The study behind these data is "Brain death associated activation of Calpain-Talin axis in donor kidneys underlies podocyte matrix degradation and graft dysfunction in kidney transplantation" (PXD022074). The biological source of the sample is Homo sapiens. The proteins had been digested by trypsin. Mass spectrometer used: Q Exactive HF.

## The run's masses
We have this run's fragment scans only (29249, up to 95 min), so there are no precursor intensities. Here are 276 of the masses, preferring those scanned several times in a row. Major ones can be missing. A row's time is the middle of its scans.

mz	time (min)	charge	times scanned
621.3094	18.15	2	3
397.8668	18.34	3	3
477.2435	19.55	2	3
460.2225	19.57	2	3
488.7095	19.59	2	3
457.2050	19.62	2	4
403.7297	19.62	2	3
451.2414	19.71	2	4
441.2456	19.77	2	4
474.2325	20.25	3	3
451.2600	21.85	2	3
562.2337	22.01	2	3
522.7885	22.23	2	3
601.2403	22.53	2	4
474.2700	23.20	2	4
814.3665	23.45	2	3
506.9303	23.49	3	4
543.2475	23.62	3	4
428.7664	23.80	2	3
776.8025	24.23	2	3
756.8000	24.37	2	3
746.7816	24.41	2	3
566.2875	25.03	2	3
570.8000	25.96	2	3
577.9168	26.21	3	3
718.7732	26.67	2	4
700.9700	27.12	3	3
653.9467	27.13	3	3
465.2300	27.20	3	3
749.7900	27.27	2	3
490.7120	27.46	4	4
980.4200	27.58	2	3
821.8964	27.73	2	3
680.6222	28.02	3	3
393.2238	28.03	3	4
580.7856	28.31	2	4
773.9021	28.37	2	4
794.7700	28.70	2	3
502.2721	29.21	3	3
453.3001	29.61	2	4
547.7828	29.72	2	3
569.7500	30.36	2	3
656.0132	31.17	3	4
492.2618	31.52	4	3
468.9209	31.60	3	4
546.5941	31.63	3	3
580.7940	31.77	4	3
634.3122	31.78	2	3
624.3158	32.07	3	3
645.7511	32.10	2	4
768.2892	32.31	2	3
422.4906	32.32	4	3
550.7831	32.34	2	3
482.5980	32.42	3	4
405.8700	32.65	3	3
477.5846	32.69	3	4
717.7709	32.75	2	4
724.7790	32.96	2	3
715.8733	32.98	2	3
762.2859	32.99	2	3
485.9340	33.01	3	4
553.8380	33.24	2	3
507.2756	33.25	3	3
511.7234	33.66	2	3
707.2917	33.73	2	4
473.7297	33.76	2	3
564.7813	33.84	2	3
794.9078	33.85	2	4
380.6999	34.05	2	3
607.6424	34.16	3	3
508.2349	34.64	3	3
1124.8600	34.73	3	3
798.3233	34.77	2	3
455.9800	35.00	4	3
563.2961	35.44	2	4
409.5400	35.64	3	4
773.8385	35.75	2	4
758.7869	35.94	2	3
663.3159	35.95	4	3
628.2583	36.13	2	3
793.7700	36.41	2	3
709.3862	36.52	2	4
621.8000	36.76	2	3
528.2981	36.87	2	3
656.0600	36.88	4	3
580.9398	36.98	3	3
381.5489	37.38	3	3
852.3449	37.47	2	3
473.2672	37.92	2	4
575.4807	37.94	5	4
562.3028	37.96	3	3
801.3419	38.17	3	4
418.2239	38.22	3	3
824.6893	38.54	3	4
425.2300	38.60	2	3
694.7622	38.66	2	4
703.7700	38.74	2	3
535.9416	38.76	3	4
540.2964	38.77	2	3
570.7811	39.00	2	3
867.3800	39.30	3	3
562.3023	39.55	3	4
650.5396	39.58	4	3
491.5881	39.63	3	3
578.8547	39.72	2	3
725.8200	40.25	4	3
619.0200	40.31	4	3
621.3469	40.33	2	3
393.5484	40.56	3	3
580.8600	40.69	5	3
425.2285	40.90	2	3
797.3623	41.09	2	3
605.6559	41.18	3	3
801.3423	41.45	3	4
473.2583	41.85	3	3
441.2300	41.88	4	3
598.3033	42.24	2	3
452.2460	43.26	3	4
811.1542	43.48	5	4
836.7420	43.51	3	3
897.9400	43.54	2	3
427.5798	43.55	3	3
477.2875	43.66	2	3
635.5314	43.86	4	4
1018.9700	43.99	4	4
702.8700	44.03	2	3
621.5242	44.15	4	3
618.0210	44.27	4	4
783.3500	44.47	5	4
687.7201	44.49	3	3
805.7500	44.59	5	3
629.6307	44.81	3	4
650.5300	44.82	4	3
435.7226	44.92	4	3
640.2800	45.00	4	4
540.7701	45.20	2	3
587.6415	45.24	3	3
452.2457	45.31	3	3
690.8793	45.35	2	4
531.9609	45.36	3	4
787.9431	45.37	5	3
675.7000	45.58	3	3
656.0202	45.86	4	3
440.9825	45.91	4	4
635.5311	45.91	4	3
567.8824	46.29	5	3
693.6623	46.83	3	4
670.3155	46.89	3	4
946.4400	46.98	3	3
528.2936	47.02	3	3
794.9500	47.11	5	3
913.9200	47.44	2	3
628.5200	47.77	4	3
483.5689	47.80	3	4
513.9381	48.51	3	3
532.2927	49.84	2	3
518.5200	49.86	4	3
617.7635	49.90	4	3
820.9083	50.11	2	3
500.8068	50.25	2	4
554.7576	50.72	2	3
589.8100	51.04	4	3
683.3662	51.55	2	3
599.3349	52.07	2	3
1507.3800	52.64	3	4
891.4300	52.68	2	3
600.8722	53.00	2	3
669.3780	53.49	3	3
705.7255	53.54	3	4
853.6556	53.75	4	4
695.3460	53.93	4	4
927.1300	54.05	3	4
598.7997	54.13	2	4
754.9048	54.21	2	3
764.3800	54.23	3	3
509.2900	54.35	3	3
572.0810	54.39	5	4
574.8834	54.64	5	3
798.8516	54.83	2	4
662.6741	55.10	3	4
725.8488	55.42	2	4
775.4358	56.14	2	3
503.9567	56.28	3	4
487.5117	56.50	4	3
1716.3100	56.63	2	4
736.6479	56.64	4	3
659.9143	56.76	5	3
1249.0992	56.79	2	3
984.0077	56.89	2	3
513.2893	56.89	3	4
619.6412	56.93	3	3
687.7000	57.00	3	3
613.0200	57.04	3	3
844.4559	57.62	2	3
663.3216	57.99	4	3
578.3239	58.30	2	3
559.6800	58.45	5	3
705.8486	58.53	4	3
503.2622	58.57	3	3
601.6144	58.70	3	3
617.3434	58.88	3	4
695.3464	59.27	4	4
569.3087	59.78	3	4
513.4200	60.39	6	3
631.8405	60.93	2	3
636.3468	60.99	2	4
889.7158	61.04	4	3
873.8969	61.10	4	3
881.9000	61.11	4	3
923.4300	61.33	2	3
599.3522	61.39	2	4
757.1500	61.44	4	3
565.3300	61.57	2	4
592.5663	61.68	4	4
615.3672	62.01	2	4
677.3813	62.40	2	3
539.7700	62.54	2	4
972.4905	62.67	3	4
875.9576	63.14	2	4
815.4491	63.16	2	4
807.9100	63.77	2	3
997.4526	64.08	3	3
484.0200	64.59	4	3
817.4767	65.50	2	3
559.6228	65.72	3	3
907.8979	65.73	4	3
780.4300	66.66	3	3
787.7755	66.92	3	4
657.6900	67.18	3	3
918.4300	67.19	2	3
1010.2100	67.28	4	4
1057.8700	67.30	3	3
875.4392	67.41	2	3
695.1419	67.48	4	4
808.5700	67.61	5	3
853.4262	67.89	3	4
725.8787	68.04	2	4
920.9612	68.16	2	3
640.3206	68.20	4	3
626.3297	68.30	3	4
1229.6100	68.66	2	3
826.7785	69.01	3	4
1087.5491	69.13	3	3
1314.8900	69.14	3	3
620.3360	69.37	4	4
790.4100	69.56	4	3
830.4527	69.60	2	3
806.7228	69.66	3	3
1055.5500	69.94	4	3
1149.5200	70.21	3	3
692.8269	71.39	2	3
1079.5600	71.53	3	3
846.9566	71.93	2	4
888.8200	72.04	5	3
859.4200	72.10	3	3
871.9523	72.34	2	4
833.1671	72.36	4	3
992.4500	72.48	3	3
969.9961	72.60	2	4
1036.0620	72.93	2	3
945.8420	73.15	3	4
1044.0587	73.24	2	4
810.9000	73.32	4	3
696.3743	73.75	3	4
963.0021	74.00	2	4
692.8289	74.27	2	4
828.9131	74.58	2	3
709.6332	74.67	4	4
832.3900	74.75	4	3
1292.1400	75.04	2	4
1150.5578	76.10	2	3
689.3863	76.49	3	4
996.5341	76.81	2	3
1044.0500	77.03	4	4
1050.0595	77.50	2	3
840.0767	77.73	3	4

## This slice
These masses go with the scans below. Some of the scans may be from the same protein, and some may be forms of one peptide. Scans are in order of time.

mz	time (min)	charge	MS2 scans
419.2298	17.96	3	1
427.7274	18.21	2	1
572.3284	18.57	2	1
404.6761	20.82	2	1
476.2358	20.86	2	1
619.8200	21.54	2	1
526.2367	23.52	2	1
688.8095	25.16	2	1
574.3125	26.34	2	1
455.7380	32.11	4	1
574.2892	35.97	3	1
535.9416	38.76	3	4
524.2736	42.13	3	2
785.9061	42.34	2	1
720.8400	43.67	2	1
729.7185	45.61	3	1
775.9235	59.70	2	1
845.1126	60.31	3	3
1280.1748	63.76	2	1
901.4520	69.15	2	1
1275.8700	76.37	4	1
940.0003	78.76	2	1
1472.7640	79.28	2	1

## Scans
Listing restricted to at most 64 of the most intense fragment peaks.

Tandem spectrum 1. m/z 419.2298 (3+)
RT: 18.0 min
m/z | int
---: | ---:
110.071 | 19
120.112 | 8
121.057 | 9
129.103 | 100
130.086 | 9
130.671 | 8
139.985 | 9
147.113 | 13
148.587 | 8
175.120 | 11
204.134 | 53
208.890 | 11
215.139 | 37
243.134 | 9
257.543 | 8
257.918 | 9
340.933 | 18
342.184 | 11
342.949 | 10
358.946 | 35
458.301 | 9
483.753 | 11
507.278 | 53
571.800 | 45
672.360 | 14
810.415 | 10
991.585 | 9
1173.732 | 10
Assignment: LEGQRPENKGK (secure)
From: Tyrosine-protein phosphatase non-receptor type 6 (PTPN6, P29350)
Peak assignments: 147.113 (y1); 204.134 (y2); 507.278 (y9 2+); 571.800 (y10 2+); 243.134 (b2); 810.415 (b7); 129.103 (y1-H2O); 130.086 (y1-NH3); 215.139 (a2)

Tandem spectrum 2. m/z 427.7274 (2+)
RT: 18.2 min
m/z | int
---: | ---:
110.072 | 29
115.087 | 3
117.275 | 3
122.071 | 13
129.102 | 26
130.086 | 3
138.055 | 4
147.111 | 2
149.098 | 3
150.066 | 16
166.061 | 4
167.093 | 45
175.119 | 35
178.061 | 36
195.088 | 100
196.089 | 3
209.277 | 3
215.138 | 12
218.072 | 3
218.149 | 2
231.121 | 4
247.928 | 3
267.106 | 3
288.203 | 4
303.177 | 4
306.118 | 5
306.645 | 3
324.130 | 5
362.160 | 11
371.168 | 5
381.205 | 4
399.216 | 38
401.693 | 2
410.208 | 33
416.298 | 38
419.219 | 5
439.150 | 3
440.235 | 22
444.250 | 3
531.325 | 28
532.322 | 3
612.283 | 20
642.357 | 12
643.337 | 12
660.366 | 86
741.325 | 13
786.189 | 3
Assignment: GHEDKIR (secure)
From: EH domain-containing protein 2 (EHD2, Q9NZN4)
Peak assignments: 175.119 (y1); 288.203 (y2); 416.298 (y3); 531.325 (y4); 660.366 (y5); 399.216 (y6 2+); 195.088 (b2); 324.130 (b3); 642.357 (y5-H2O); 643.337 (y5-NH3); 306.118 (b3-H2O); 167.093 (a2); 419.219 (prec-NH3 2+); 267.106 (internal HE); 110.072 (immonium H); 196.089 (b2 iso1)

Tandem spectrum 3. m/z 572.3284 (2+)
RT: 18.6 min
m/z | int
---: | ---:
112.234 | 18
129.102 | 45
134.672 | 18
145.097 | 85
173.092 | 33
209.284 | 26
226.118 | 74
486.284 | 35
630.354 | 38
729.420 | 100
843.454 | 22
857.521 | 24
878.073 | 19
Assignment: TANKVTRPEK (probable)
From: Negative elongation factor A (NELFA, Q9H3P2)
Peak assignments: 630.354 (y5); 729.420 (y6); 857.521 (y7); 486.284 (y8 2+); 173.092 (b2); 129.102 (y1-H2O); 145.097 (a2)

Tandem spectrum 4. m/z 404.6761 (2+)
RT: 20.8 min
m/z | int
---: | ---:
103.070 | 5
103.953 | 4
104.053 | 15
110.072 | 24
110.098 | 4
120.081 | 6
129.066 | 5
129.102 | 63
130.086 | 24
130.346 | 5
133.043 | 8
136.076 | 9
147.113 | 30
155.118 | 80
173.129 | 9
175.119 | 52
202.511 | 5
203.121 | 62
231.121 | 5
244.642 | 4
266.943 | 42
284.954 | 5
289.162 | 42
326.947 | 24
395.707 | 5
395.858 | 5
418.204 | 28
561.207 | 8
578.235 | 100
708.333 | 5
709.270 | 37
Assignment: VMC(+57.02)EGGR (secure)
From: Tyrosine-protein phosphatase non-receptor type 6 (PTPN6, P29350)
Peak assignments: 175.119 (y1); 289.162 (y3); 418.204 (y4); 578.235 (y5); 709.270 (y6); 561.207 (y5-NH3); 203.121 (a2); 104.053 (immonium M); 133.043 (immonium C(cam))

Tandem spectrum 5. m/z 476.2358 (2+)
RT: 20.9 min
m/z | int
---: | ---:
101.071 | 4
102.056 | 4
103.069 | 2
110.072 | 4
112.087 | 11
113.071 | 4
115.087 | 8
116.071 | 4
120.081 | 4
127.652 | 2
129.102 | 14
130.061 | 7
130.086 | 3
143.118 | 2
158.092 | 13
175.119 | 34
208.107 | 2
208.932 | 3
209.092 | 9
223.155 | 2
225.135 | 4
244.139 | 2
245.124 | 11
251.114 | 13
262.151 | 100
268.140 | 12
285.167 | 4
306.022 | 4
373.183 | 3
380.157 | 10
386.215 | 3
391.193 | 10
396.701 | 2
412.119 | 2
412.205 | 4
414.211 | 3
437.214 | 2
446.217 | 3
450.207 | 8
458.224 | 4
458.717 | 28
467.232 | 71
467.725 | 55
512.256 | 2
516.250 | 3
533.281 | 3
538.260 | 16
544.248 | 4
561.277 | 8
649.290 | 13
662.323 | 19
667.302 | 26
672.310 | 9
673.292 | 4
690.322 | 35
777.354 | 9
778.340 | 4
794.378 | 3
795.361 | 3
Assignment: QREFESR (secure)
From: Prelamin-A/C (LMNA, P02545)
Peak assignments: 175.119 (y1); 262.151 (y2); 391.193 (y3); 538.260 (y4); 667.302 (y5); 412.205 (y6 2+); 285.167 (b2); 414.211 (b3); 561.277 (b4); 690.322 (b5); 777.354 (b6); 158.092 (y1-NH3); 244.139 (y2-H2O); 245.124 (y2-NH3); 373.183 (y3-H2O); 649.290 (y5-H2O); 268.140 (b2-NH3); 544.248 (b4-NH3); 672.310 (b5-H2O); 673.292 (b5-NH3); 101.071 (a1); 386.215 (a3); 533.281 (a4); 662.323 (a5); 467.232 (prec-H2O 2+); 467.725 (prec-NH3 2+); 102.056 (immonium E); 112.087 (immonium R-NH3); 120.081 (immonium F)

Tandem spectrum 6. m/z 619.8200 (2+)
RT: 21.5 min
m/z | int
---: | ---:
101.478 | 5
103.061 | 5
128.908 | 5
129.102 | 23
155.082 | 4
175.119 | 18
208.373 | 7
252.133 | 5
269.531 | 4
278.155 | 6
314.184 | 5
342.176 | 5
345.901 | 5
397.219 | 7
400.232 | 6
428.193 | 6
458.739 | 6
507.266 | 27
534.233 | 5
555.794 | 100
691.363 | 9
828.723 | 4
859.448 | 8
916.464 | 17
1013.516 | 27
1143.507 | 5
Assignment: GAPPGPAPGHPQR (probable)
From: Butyrophilin-like protein 9 (BTNL9, Q6UXG8)
Peak assignments: 175.119 (y1); 400.232 (y3); 691.363 (y6); 859.448 (y8); 916.464 (y9); 458.739 (y9 2+); 1013.516 (y10); 507.266 (y10 2+); 555.794 (y11 2+); 155.082 (internal PG); 252.133 (internal PPG)

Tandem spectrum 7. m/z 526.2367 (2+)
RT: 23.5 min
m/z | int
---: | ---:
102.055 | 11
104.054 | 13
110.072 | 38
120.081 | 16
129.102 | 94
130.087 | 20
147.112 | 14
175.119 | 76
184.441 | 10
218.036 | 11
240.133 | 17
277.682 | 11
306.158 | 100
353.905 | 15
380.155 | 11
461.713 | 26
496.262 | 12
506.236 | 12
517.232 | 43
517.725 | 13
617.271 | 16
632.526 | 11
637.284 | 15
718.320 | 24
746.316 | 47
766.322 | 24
Assignment: EREMAEMR (secure)
From: Prelamin-A/C (LMNA, P02545)
Peak assignments: 175.119 (y1); 306.158 (y2); 506.236 (y4); 637.284 (y5); 766.322 (y6); 461.713 (y7 2+); 617.271 (b5); 746.316 (b6); 102.055 (a1); 718.320 (a6); 517.232 (prec-H2O 2+); 517.725 (prec-NH3 2+); 104.054 (immonium M)

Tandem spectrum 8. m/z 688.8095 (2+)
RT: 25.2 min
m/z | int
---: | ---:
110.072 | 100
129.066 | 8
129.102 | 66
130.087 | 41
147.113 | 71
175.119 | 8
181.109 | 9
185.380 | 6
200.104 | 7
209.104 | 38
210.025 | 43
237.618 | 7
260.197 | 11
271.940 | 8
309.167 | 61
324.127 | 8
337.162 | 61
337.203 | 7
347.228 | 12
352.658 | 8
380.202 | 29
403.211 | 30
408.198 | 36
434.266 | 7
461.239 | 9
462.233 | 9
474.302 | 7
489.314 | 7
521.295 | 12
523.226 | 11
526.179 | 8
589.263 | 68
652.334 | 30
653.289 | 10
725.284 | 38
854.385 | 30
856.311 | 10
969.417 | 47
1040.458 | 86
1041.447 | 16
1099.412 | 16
Assignment: AGAHAN(+0.98)SDMSSSLK (secure)
From: Solute carrier family 23 member 1 (SLC23A1, Q9UHI7)
Peak assignments: 147.113 (y1); 260.197 (y2); 347.228 (y3); 434.266 (y4); 521.295 (y5); 652.334 (y6); 854.385 (y8); 969.417 (y9); 1040.458 (y10); 589.263 (y11 2+); 653.289 (y13 2+); 129.066 (b2); 200.104 (b3); 337.162 (b4); 408.198 (b5); 523.226 (b6); 725.284 (b8); 129.102 (y1-H2O); 130.087 (y1-NH3); 1099.412 (b12-H2O); 309.167 (a4); 380.202 (a5); 181.109 (internal AH-CO); 209.104 (internal AH); 324.127 (internal HAN(+0.98)); 110.072 (immonium H)

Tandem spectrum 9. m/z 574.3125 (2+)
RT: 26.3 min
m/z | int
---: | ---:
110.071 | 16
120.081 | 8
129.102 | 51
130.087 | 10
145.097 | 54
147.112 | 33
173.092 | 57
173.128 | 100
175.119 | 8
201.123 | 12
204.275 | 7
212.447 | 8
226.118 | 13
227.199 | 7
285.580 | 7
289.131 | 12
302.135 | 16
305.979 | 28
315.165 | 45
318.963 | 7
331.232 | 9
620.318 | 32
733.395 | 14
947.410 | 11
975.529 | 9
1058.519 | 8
Assignment: TAELLNAC(+57.02)KK (secure)
From: Aspartate--tRNA ligase, mitochondrial (DARS2, Q6PI48)
Peak assignments: 147.112 (y1); 620.318 (y5); 975.529 (y8); 173.092 (b2); 302.135 (b3); 129.102 (y1-H2O); 130.087 (y1-NH3); 145.097 (a2)

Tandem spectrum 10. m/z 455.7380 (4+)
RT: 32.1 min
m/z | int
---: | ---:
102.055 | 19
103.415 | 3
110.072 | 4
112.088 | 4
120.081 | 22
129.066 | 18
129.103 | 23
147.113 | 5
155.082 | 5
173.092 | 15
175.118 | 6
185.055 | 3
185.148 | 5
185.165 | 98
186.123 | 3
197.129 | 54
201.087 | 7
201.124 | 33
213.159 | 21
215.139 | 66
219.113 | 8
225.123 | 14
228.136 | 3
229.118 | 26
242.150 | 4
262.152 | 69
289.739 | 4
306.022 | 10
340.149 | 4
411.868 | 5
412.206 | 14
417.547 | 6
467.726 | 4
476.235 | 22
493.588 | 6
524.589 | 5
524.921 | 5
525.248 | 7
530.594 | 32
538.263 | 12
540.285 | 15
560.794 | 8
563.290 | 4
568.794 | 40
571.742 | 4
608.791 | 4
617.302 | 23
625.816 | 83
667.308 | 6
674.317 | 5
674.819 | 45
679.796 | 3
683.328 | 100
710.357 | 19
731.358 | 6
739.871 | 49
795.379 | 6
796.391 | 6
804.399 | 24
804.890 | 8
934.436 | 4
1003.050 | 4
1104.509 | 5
Relative to scan 5, this peptide measures about 868.47 Da heavier. Recurring here: that scan's y1, y2, y4, y5 and y6 2+.
Assignment: LVEIDNGKQREFESR (secure)
From: Prelamin-A/C (LMNA, P02545)
Peak assignments: 175.118 (y1); 262.152 (y2); 538.263 (y4); 667.308 (y5); 412.206 (y6 2+); 476.235 (y7 2+); 540.285 (y8 2+); 568.794 (y9 2+); 625.816 (y10 2+); 417.547 (y10 3+); 683.328 (y11 2+); 739.871 (y12 2+); 493.588 (y12 3+); 804.399 (y13 2+); 213.159 (b2); 934.436 (y7-NH3); 467.726 (y7-NH3 2+); 617.302 (y10-NH3 2+); 674.317 (y11-H2O 2+); 674.819 (y11-NH3 2+); 731.358 (y12-NH3 2+); 795.379 (y13-H2O 2+); 185.165 (a2); 186.123 (internal GK); 201.124 (internal VE-CO); 229.118 (internal VE); 102.055 (immonium E); 112.088 (immonium R-NH3); 120.081 (immonium F)

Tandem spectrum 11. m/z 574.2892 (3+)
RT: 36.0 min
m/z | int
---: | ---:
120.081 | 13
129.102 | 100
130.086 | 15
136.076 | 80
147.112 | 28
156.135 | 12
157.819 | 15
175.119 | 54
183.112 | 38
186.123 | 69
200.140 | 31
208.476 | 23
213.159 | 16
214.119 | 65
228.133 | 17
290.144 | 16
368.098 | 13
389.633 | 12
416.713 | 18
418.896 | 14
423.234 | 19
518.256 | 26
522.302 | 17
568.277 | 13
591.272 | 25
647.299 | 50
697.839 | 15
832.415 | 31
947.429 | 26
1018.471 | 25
Assignment: QVVNVYADGKEVEDR (secure)
From: Butyrophilin subfamily 3 member A3 (BTN3A3, O00478) (or a close relative)
Peak assignments: 175.119 (y1); 290.144 (y2); 518.256 (y4); 647.299 (y5); 832.415 (y7); 416.713 (y7 2+); 947.429 (y8); 1018.471 (y9); 591.272 (y10 2+); 697.839 (y12 2+); 228.133 (b2); 423.234 (b4-H2O); 522.302 (b5-H2O); 200.140 (a2); 568.277 (prec-H2O 3+); 186.123 (internal GK); 214.119 (internal VN); 136.076 (immonium Y)

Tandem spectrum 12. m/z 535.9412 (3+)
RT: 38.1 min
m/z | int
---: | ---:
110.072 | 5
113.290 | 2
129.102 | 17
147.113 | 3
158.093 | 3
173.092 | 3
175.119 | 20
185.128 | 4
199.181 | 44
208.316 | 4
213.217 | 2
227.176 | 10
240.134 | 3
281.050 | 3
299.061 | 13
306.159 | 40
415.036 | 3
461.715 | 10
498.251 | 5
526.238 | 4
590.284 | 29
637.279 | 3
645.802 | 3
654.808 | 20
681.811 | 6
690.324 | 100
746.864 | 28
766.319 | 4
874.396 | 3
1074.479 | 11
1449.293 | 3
Against scan 7, the neutral mass is about 554.34 Da heavier. The peaks in common include that scan's y1, y2, y5, y6 and y7 2+.
Assignment: LLAEKEREMAEMR (secure)
From: Prelamin-A/C (LMNA, P02545)
Peak assignments: 175.119 (y1); 306.159 (y2); 637.279 (y5); 766.319 (y6); 461.715 (y7 2+); 526.238 (y8 2+); 590.284 (y9 2+); 654.808 (y10 2+); 690.324 (y11 2+); 746.864 (y12 2+); 227.176 (b2); 158.093 (y1-NH3); 645.802 (y10-H2O 2+); 681.811 (y11-NH3 2+); 199.181 (a2); 185.128 (internal LA)

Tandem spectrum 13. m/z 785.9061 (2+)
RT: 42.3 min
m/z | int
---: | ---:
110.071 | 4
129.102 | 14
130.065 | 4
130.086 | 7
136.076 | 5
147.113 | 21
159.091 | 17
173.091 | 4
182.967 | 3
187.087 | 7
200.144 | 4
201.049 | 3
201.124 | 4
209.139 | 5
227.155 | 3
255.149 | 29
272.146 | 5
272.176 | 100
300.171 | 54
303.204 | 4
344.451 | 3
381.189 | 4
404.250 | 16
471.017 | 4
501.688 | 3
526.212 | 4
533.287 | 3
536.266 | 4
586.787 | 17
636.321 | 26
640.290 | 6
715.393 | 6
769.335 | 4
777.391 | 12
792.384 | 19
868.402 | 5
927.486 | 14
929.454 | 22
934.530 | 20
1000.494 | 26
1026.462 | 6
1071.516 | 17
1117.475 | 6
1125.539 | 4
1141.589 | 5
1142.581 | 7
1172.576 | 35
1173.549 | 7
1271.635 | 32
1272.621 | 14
Assignment: WIVTAAHC(+57.02)VETGVK (secure)
From: Coagulation factor IX (F9, P00740)
Peak assignments: 147.113 (y1); 303.204 (y3); 404.250 (y4); 533.287 (y5); 792.384 (y7); 929.454 (y8); 1000.494 (y9); 1071.516 (y10); 536.266 (y10 2+); 1172.576 (y11); 586.787 (y11 2+); 1271.635 (y12); 636.321 (y12 2+); 300.171 (b2); 129.102 (y1-H2O); 130.086 (y1-NH3); 272.176 (a2); 777.391 (prec-NH3 2+); 173.091 (internal TA); 201.124 (internal VT); 381.189 (internal TAAH); 110.071 (immonium H); 159.091 (immonium W)

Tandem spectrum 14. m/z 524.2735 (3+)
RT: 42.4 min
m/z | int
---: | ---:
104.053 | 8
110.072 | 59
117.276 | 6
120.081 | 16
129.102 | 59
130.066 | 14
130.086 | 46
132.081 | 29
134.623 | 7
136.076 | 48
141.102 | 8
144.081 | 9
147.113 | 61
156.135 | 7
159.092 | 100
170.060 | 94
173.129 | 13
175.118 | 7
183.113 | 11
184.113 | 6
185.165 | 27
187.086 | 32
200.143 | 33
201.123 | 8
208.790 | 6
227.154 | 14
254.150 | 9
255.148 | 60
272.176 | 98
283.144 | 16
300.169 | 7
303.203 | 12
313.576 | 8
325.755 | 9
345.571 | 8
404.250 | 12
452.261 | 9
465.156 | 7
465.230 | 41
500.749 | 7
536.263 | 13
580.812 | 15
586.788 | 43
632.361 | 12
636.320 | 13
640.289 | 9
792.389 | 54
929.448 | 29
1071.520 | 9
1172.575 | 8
Same neutral mass as scan 13, in a different charge state and at about the same time. Recurring here: scan 13's y4, y7, y8, y10, y10 2+, y11, y11 2+ and y12 2+.
Assignment: WIVTAAHC(+57.02)VETGVK (secure)
From: Coagulation factor IX (F9, P00740)
Peak assignments: 147.113 (y1); 303.203 (y3); 404.250 (y4); 632.361 (y6); 792.389 (y7); 929.448 (y8); 465.230 (y8 2+); 500.749 (y9 2+); 1071.520 (y10); 536.263 (y10 2+); 1172.575 (y11); 586.788 (y11 2+); 636.320 (y12 2+); 300.169 (b2); 129.102 (y1-H2O); 130.086 (y1-NH3); 272.176 (a2); 173.129 (internal VT-CO); 183.113 (internal VT-H2O); 201.123 (internal VT); 110.072 (immonium H); 159.092 (immonium W)

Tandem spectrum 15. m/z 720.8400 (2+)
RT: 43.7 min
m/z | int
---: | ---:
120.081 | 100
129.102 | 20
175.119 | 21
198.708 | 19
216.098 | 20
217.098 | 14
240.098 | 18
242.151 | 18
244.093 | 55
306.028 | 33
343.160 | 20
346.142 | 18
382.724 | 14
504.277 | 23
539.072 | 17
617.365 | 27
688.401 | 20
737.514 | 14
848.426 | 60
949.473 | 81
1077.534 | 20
Assignment: FSEQTC(+57.02)ALSLER (secure)
From: Butyrophilin-like protein 9 (BTNL9, Q6UXG8)
Peak assignments: 175.119 (y1); 504.277 (y4); 617.365 (y5); 688.401 (y6); 848.426 (y7); 949.473 (y8); 1077.534 (y9); 217.098 (b2-H2O); 346.142 (b3-H2O); 120.081 (immonium F)

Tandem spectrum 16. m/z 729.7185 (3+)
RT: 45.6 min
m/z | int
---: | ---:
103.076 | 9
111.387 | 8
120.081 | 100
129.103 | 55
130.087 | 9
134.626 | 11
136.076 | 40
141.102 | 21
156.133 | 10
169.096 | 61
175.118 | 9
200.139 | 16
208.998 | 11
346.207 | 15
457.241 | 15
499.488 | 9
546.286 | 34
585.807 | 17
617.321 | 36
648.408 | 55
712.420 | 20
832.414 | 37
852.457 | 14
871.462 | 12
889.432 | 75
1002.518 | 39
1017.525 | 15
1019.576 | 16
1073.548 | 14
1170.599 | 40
Assignment: NLKEQGVTFPAIGSQAAEQAK (probable)
From: Signal transducing adapter molecule 1 (STAM, Q92783)
Peak assignments: 346.207 (y3); 546.286 (y5); 617.321 (y6); 832.414 (y8); 889.432 (y9); 1002.518 (y10); 1073.548 (y11); 1170.599 (y12); 585.807 (y12 2+); 1017.525 (b9); 129.103 (y1-H2O); 130.087 (y1-NH3); 457.241 (y4-H2O); 852.457 (b8-H2O); 200.139 (a2); 141.102 (internal PA-CO); 169.096 (internal PA); 120.081 (immonium F)

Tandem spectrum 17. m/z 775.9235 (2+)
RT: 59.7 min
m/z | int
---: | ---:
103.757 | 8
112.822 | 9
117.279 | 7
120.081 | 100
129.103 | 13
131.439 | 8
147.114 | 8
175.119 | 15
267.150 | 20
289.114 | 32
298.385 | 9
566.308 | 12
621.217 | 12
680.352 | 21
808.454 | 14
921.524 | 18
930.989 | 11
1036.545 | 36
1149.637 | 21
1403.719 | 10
Assignment: SSNLLDLKNPFFR (secure)
From: Histone-arginine methyltransferase CARM1 (CARM1, Q86X55)
Peak assignments: 175.119 (y1); 566.308 (y4); 680.352 (y5); 808.454 (y6); 921.524 (y7); 1036.545 (y8); 1149.637 (y9); 289.114 (b3); 120.081 (immonium F)

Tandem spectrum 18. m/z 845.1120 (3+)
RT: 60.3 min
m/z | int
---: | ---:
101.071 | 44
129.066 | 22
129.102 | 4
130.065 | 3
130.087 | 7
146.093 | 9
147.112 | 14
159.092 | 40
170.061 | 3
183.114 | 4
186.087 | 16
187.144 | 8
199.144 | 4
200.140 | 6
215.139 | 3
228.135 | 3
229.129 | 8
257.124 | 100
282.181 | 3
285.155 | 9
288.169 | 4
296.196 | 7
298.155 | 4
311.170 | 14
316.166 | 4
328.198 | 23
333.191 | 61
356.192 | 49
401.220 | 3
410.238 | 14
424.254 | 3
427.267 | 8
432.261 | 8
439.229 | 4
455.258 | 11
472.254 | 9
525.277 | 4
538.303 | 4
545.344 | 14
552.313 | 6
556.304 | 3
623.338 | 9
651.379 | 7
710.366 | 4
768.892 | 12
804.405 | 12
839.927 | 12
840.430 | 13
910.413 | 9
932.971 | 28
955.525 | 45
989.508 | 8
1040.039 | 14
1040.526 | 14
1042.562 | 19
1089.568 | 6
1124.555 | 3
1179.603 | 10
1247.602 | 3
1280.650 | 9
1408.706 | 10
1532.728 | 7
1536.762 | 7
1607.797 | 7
Assignment: AGQVVTIWAAGAGATHSPPTDLVWK (secure)
From: Prelamin-A/C (LMNA, P02545)
Peak assignments: 147.112 (y1); 333.191 (y2); 432.261 (y3); 545.344 (y4); 955.525 (y8); 1042.562 (y9); 1179.603 (y10); 1280.650 (y11); 1408.706 (y13); 1536.762 (y15); 768.892 (y15 2+); 1607.797 (y16); 804.405 (y16 2+); 839.927 (y17 2+); 932.971 (y18 2+); 989.508 (y19 2+); 1040.039 (y20 2+); 1089.568 (y21 2+); 129.066 (b2); 257.124 (b3); 356.192 (b4); 455.258 (b5); 556.304 (b6); 129.102 (y1-H2O); 130.087 (y1-NH3); 316.166 (y2-NH3); 538.303 (b6-H2O); 651.379 (b7-H2O); 101.071 (a2); 229.129 (a3); 328.198 (a4); 427.267 (a5); 186.087 (internal GQ); 187.144 (internal TI-CO); 199.144 (internal VV); 200.140 (internal QV-CO); 215.139 (internal TI); 228.135 (internal QV); 285.155 (internal GQV); 401.220 (internal TIW); 472.254 (internal TIWA); 623.338 (internal PPTDLV); 159.092 (immonium W); 840.430 (y17 2+ iso1)

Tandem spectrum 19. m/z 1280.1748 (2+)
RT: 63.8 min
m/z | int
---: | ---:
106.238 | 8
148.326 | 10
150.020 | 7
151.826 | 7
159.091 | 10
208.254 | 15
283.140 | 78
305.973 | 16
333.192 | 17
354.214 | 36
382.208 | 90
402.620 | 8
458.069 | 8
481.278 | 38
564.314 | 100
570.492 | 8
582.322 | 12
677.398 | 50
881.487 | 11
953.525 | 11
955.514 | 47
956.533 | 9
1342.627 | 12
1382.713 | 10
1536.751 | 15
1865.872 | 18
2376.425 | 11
Assignment: (+26.02)-AGQVVTIWAAGAGATHSPPTDLVWK (uncertain)
From: Prelamin-A/C (LMNA, P02545), if the peptide is right
Peak assignments: 333.192 (y2); 955.514 (y8); 283.140 (b3); 382.208 (b4); 481.278 (b5); 582.322 (b6); 881.487 (b8); 564.314 (b6-H2O); 677.398 (b7-H2O); 354.214 (a4); 159.091 (immonium W)

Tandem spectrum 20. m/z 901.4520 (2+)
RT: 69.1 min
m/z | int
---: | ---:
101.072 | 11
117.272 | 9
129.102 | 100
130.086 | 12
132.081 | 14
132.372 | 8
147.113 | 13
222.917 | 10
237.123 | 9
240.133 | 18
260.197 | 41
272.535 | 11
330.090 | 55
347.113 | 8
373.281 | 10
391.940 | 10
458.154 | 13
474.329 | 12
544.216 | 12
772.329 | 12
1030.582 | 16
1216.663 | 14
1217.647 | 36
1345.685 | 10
Assignment: C(+39.99)WQKWEDAQITLLK (favoured)
From: Sorting nexin-2 (SNX2, O60749), if the peptide is right
Peak assignments: 147.113 (y1); 260.197 (y2); 373.281 (y3); 474.329 (y4); 1030.582 (y9); 1216.663 (y10); 330.090 (b2); 458.154 (b3); 772.329 (b5); 544.216 (b8 2+); 129.102 (y1-H2O); 130.086 (y1-NH3); 101.072 (immonium Q)

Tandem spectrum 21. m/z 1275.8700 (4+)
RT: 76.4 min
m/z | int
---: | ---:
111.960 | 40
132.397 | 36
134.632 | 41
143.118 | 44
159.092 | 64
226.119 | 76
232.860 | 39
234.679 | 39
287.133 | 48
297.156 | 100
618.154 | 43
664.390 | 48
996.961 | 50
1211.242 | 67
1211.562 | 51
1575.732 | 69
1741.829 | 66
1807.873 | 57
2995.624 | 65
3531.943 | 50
Assignment: unknown

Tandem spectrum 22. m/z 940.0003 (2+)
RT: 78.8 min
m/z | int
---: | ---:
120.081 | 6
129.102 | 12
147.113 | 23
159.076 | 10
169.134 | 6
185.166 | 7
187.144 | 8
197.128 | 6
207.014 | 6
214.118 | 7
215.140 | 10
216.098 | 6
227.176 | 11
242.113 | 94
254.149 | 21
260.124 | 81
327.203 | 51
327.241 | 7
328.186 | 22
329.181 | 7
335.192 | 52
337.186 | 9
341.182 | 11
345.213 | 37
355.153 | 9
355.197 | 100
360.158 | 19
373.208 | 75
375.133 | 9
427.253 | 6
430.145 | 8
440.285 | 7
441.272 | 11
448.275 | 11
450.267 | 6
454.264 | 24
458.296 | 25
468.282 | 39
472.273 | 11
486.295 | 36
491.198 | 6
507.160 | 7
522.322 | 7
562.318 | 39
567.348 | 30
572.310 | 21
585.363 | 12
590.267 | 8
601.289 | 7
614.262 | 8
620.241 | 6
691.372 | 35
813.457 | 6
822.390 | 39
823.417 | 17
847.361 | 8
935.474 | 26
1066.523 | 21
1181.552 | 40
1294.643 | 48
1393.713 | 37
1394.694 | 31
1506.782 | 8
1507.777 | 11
Assignment: TGTIIVIDMLMENISTK (secure)
From: Tyrosine-protein phosphatase non-receptor type 6 (PTPN6, P29350)
Peak assignments: 147.113 (y1); 335.192 (y3); 448.275 (y4); 562.318 (y5); 691.372 (y6); 822.390 (y7); 935.474 (y8); 1066.523 (y9); 1181.552 (y10); 1294.643 (y11); 1393.713 (y12); 1506.782 (y13); 159.076 (b2); 260.124 (b3); 373.208 (b4); 486.295 (b5); 585.363 (b6); 813.457 (b8); 129.102 (y1-H2O); 242.113 (b3-H2O); 355.197 (b4-H2O); 468.282 (b5-H2O); 567.348 (b6-H2O); 345.213 (a4); 458.296 (a5); 187.144 (internal TI-CO); 197.128 (internal TI-H2O); 215.140 (internal TI); 227.176 (internal II); 328.186 (internal VID); 360.158 (internal IDM); 375.133 (internal MEN); 441.272 (internal IVID); 491.198 (internal DMLM); 1507.777 (y13 iso1)

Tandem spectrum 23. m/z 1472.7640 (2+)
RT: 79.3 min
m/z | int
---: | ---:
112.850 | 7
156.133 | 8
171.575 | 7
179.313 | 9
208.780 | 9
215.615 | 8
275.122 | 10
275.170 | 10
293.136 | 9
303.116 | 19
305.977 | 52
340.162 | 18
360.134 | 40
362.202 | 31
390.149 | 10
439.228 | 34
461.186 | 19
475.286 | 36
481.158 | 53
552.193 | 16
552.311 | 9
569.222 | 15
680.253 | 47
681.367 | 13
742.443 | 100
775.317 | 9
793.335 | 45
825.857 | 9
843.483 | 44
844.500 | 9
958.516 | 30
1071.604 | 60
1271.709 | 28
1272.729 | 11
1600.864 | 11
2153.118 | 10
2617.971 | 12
Assignment: (+26.02)-FM(+15.99)C(+57.02)AQLPNQVLESISIIDTPGILSGAK (probable)
From: EH domain-containing protein 2 (EHD2, Q9NZN4)
Peak assignments: 275.170 (y3); 362.202 (y4); 475.286 (y5); 742.443 (y8); 843.483 (y9); 958.516 (y10); 1071.604 (y11); 1271.709 (y13); 1600.864 (y16); 481.158 (b3); 552.193 (b4); 680.253 (b5); 793.335 (b6); 303.116 (b2-H2O); 775.317 (b6-H2O); 340.162 (internal PNQ); 360.134 (internal C(+57.02)AQ); 439.228 (internal PNQV); 552.311 (internal PNQVL)

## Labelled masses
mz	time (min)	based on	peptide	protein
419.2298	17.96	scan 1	LEGQRPENKGK	PTPN6
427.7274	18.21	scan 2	GHEDKIR	EHD2
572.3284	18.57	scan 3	TANKVTRPEK	NELFA
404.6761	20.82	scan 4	VMC(+57.02)EGGR	PTPN6
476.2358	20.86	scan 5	QREFESR	LMNA
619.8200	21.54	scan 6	GAPPGPAPGHPQR	BTNL9
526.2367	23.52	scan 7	EREMAEMR	LMNA
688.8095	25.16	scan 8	AGAHAN(+0.98)SDMSSSLK	SLC23A1
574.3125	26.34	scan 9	TAELLNAC(+57.02)KK	DARS2
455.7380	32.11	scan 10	LVEIDNGKQREFESR	LMNA
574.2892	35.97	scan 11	QVVNVYADGKEVEDR	BTN3A3 (or a close relative)
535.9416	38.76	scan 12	LLAEKEREMAEMR	LMNA
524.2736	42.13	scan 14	WIVTAAHC(+57.02)VETGVK	F9
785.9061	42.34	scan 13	WIVTAAHC(+57.02)VETGVK	F9
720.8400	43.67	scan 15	FSEQTC(+57.02)ALSLER	BTNL9
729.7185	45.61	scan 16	NLKEQGVTFPAIGSQAAEQAK	STAM
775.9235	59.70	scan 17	SSNLLDLKNPFFR	CARM1
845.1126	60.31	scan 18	AGQVVTIWAAGAGATHSPPTDLVWK	LMNA
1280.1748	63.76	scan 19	(+26.02)-AGQVVTIWAAGAGATHSPPTDLVWK (only a guess)	LMNA, if the peptide is right
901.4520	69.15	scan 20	C(+39.99)WQKWEDAQITLLK (uncertain)	SNX2, if the peptide is right
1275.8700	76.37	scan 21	not assigned	-
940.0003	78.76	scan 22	TGTIIVIDMLMENISTK	PTPN6
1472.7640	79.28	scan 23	(+26.02)-FM(+15.99)C(+57.02)AQLPNQVLESISIIDTPGILSGAK	EHD2

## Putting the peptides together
- Scans 1, 4 and 22: 3 peptides of Tyrosine-protein phosphatase non-receptor type 6 (PTPN6, P29350). These scans cover residues 169-175, 263-273 and 460-476 of its 595 residues.
- Scans 2 and 23: 2 peptides of EH domain-containing protein 2 (EHD2, Q9NZN4). These scans cover residues 136-162 and 209-215 of its 543 residues.
- Scans 5, 7, 10, 12 and 18: 5 peptides of Prelamin-A/C (LMNA, P02545). These scans cover residues 226-240, 337-349 and 491-515 of its 664 residues. Scan 19 may belong here too.
- Scans 6 and 15: 2 peptides of Butyrophilin-like protein 9 (BTNL9, Q6UXG8). These scans cover residues 354-378 of its 535 residues.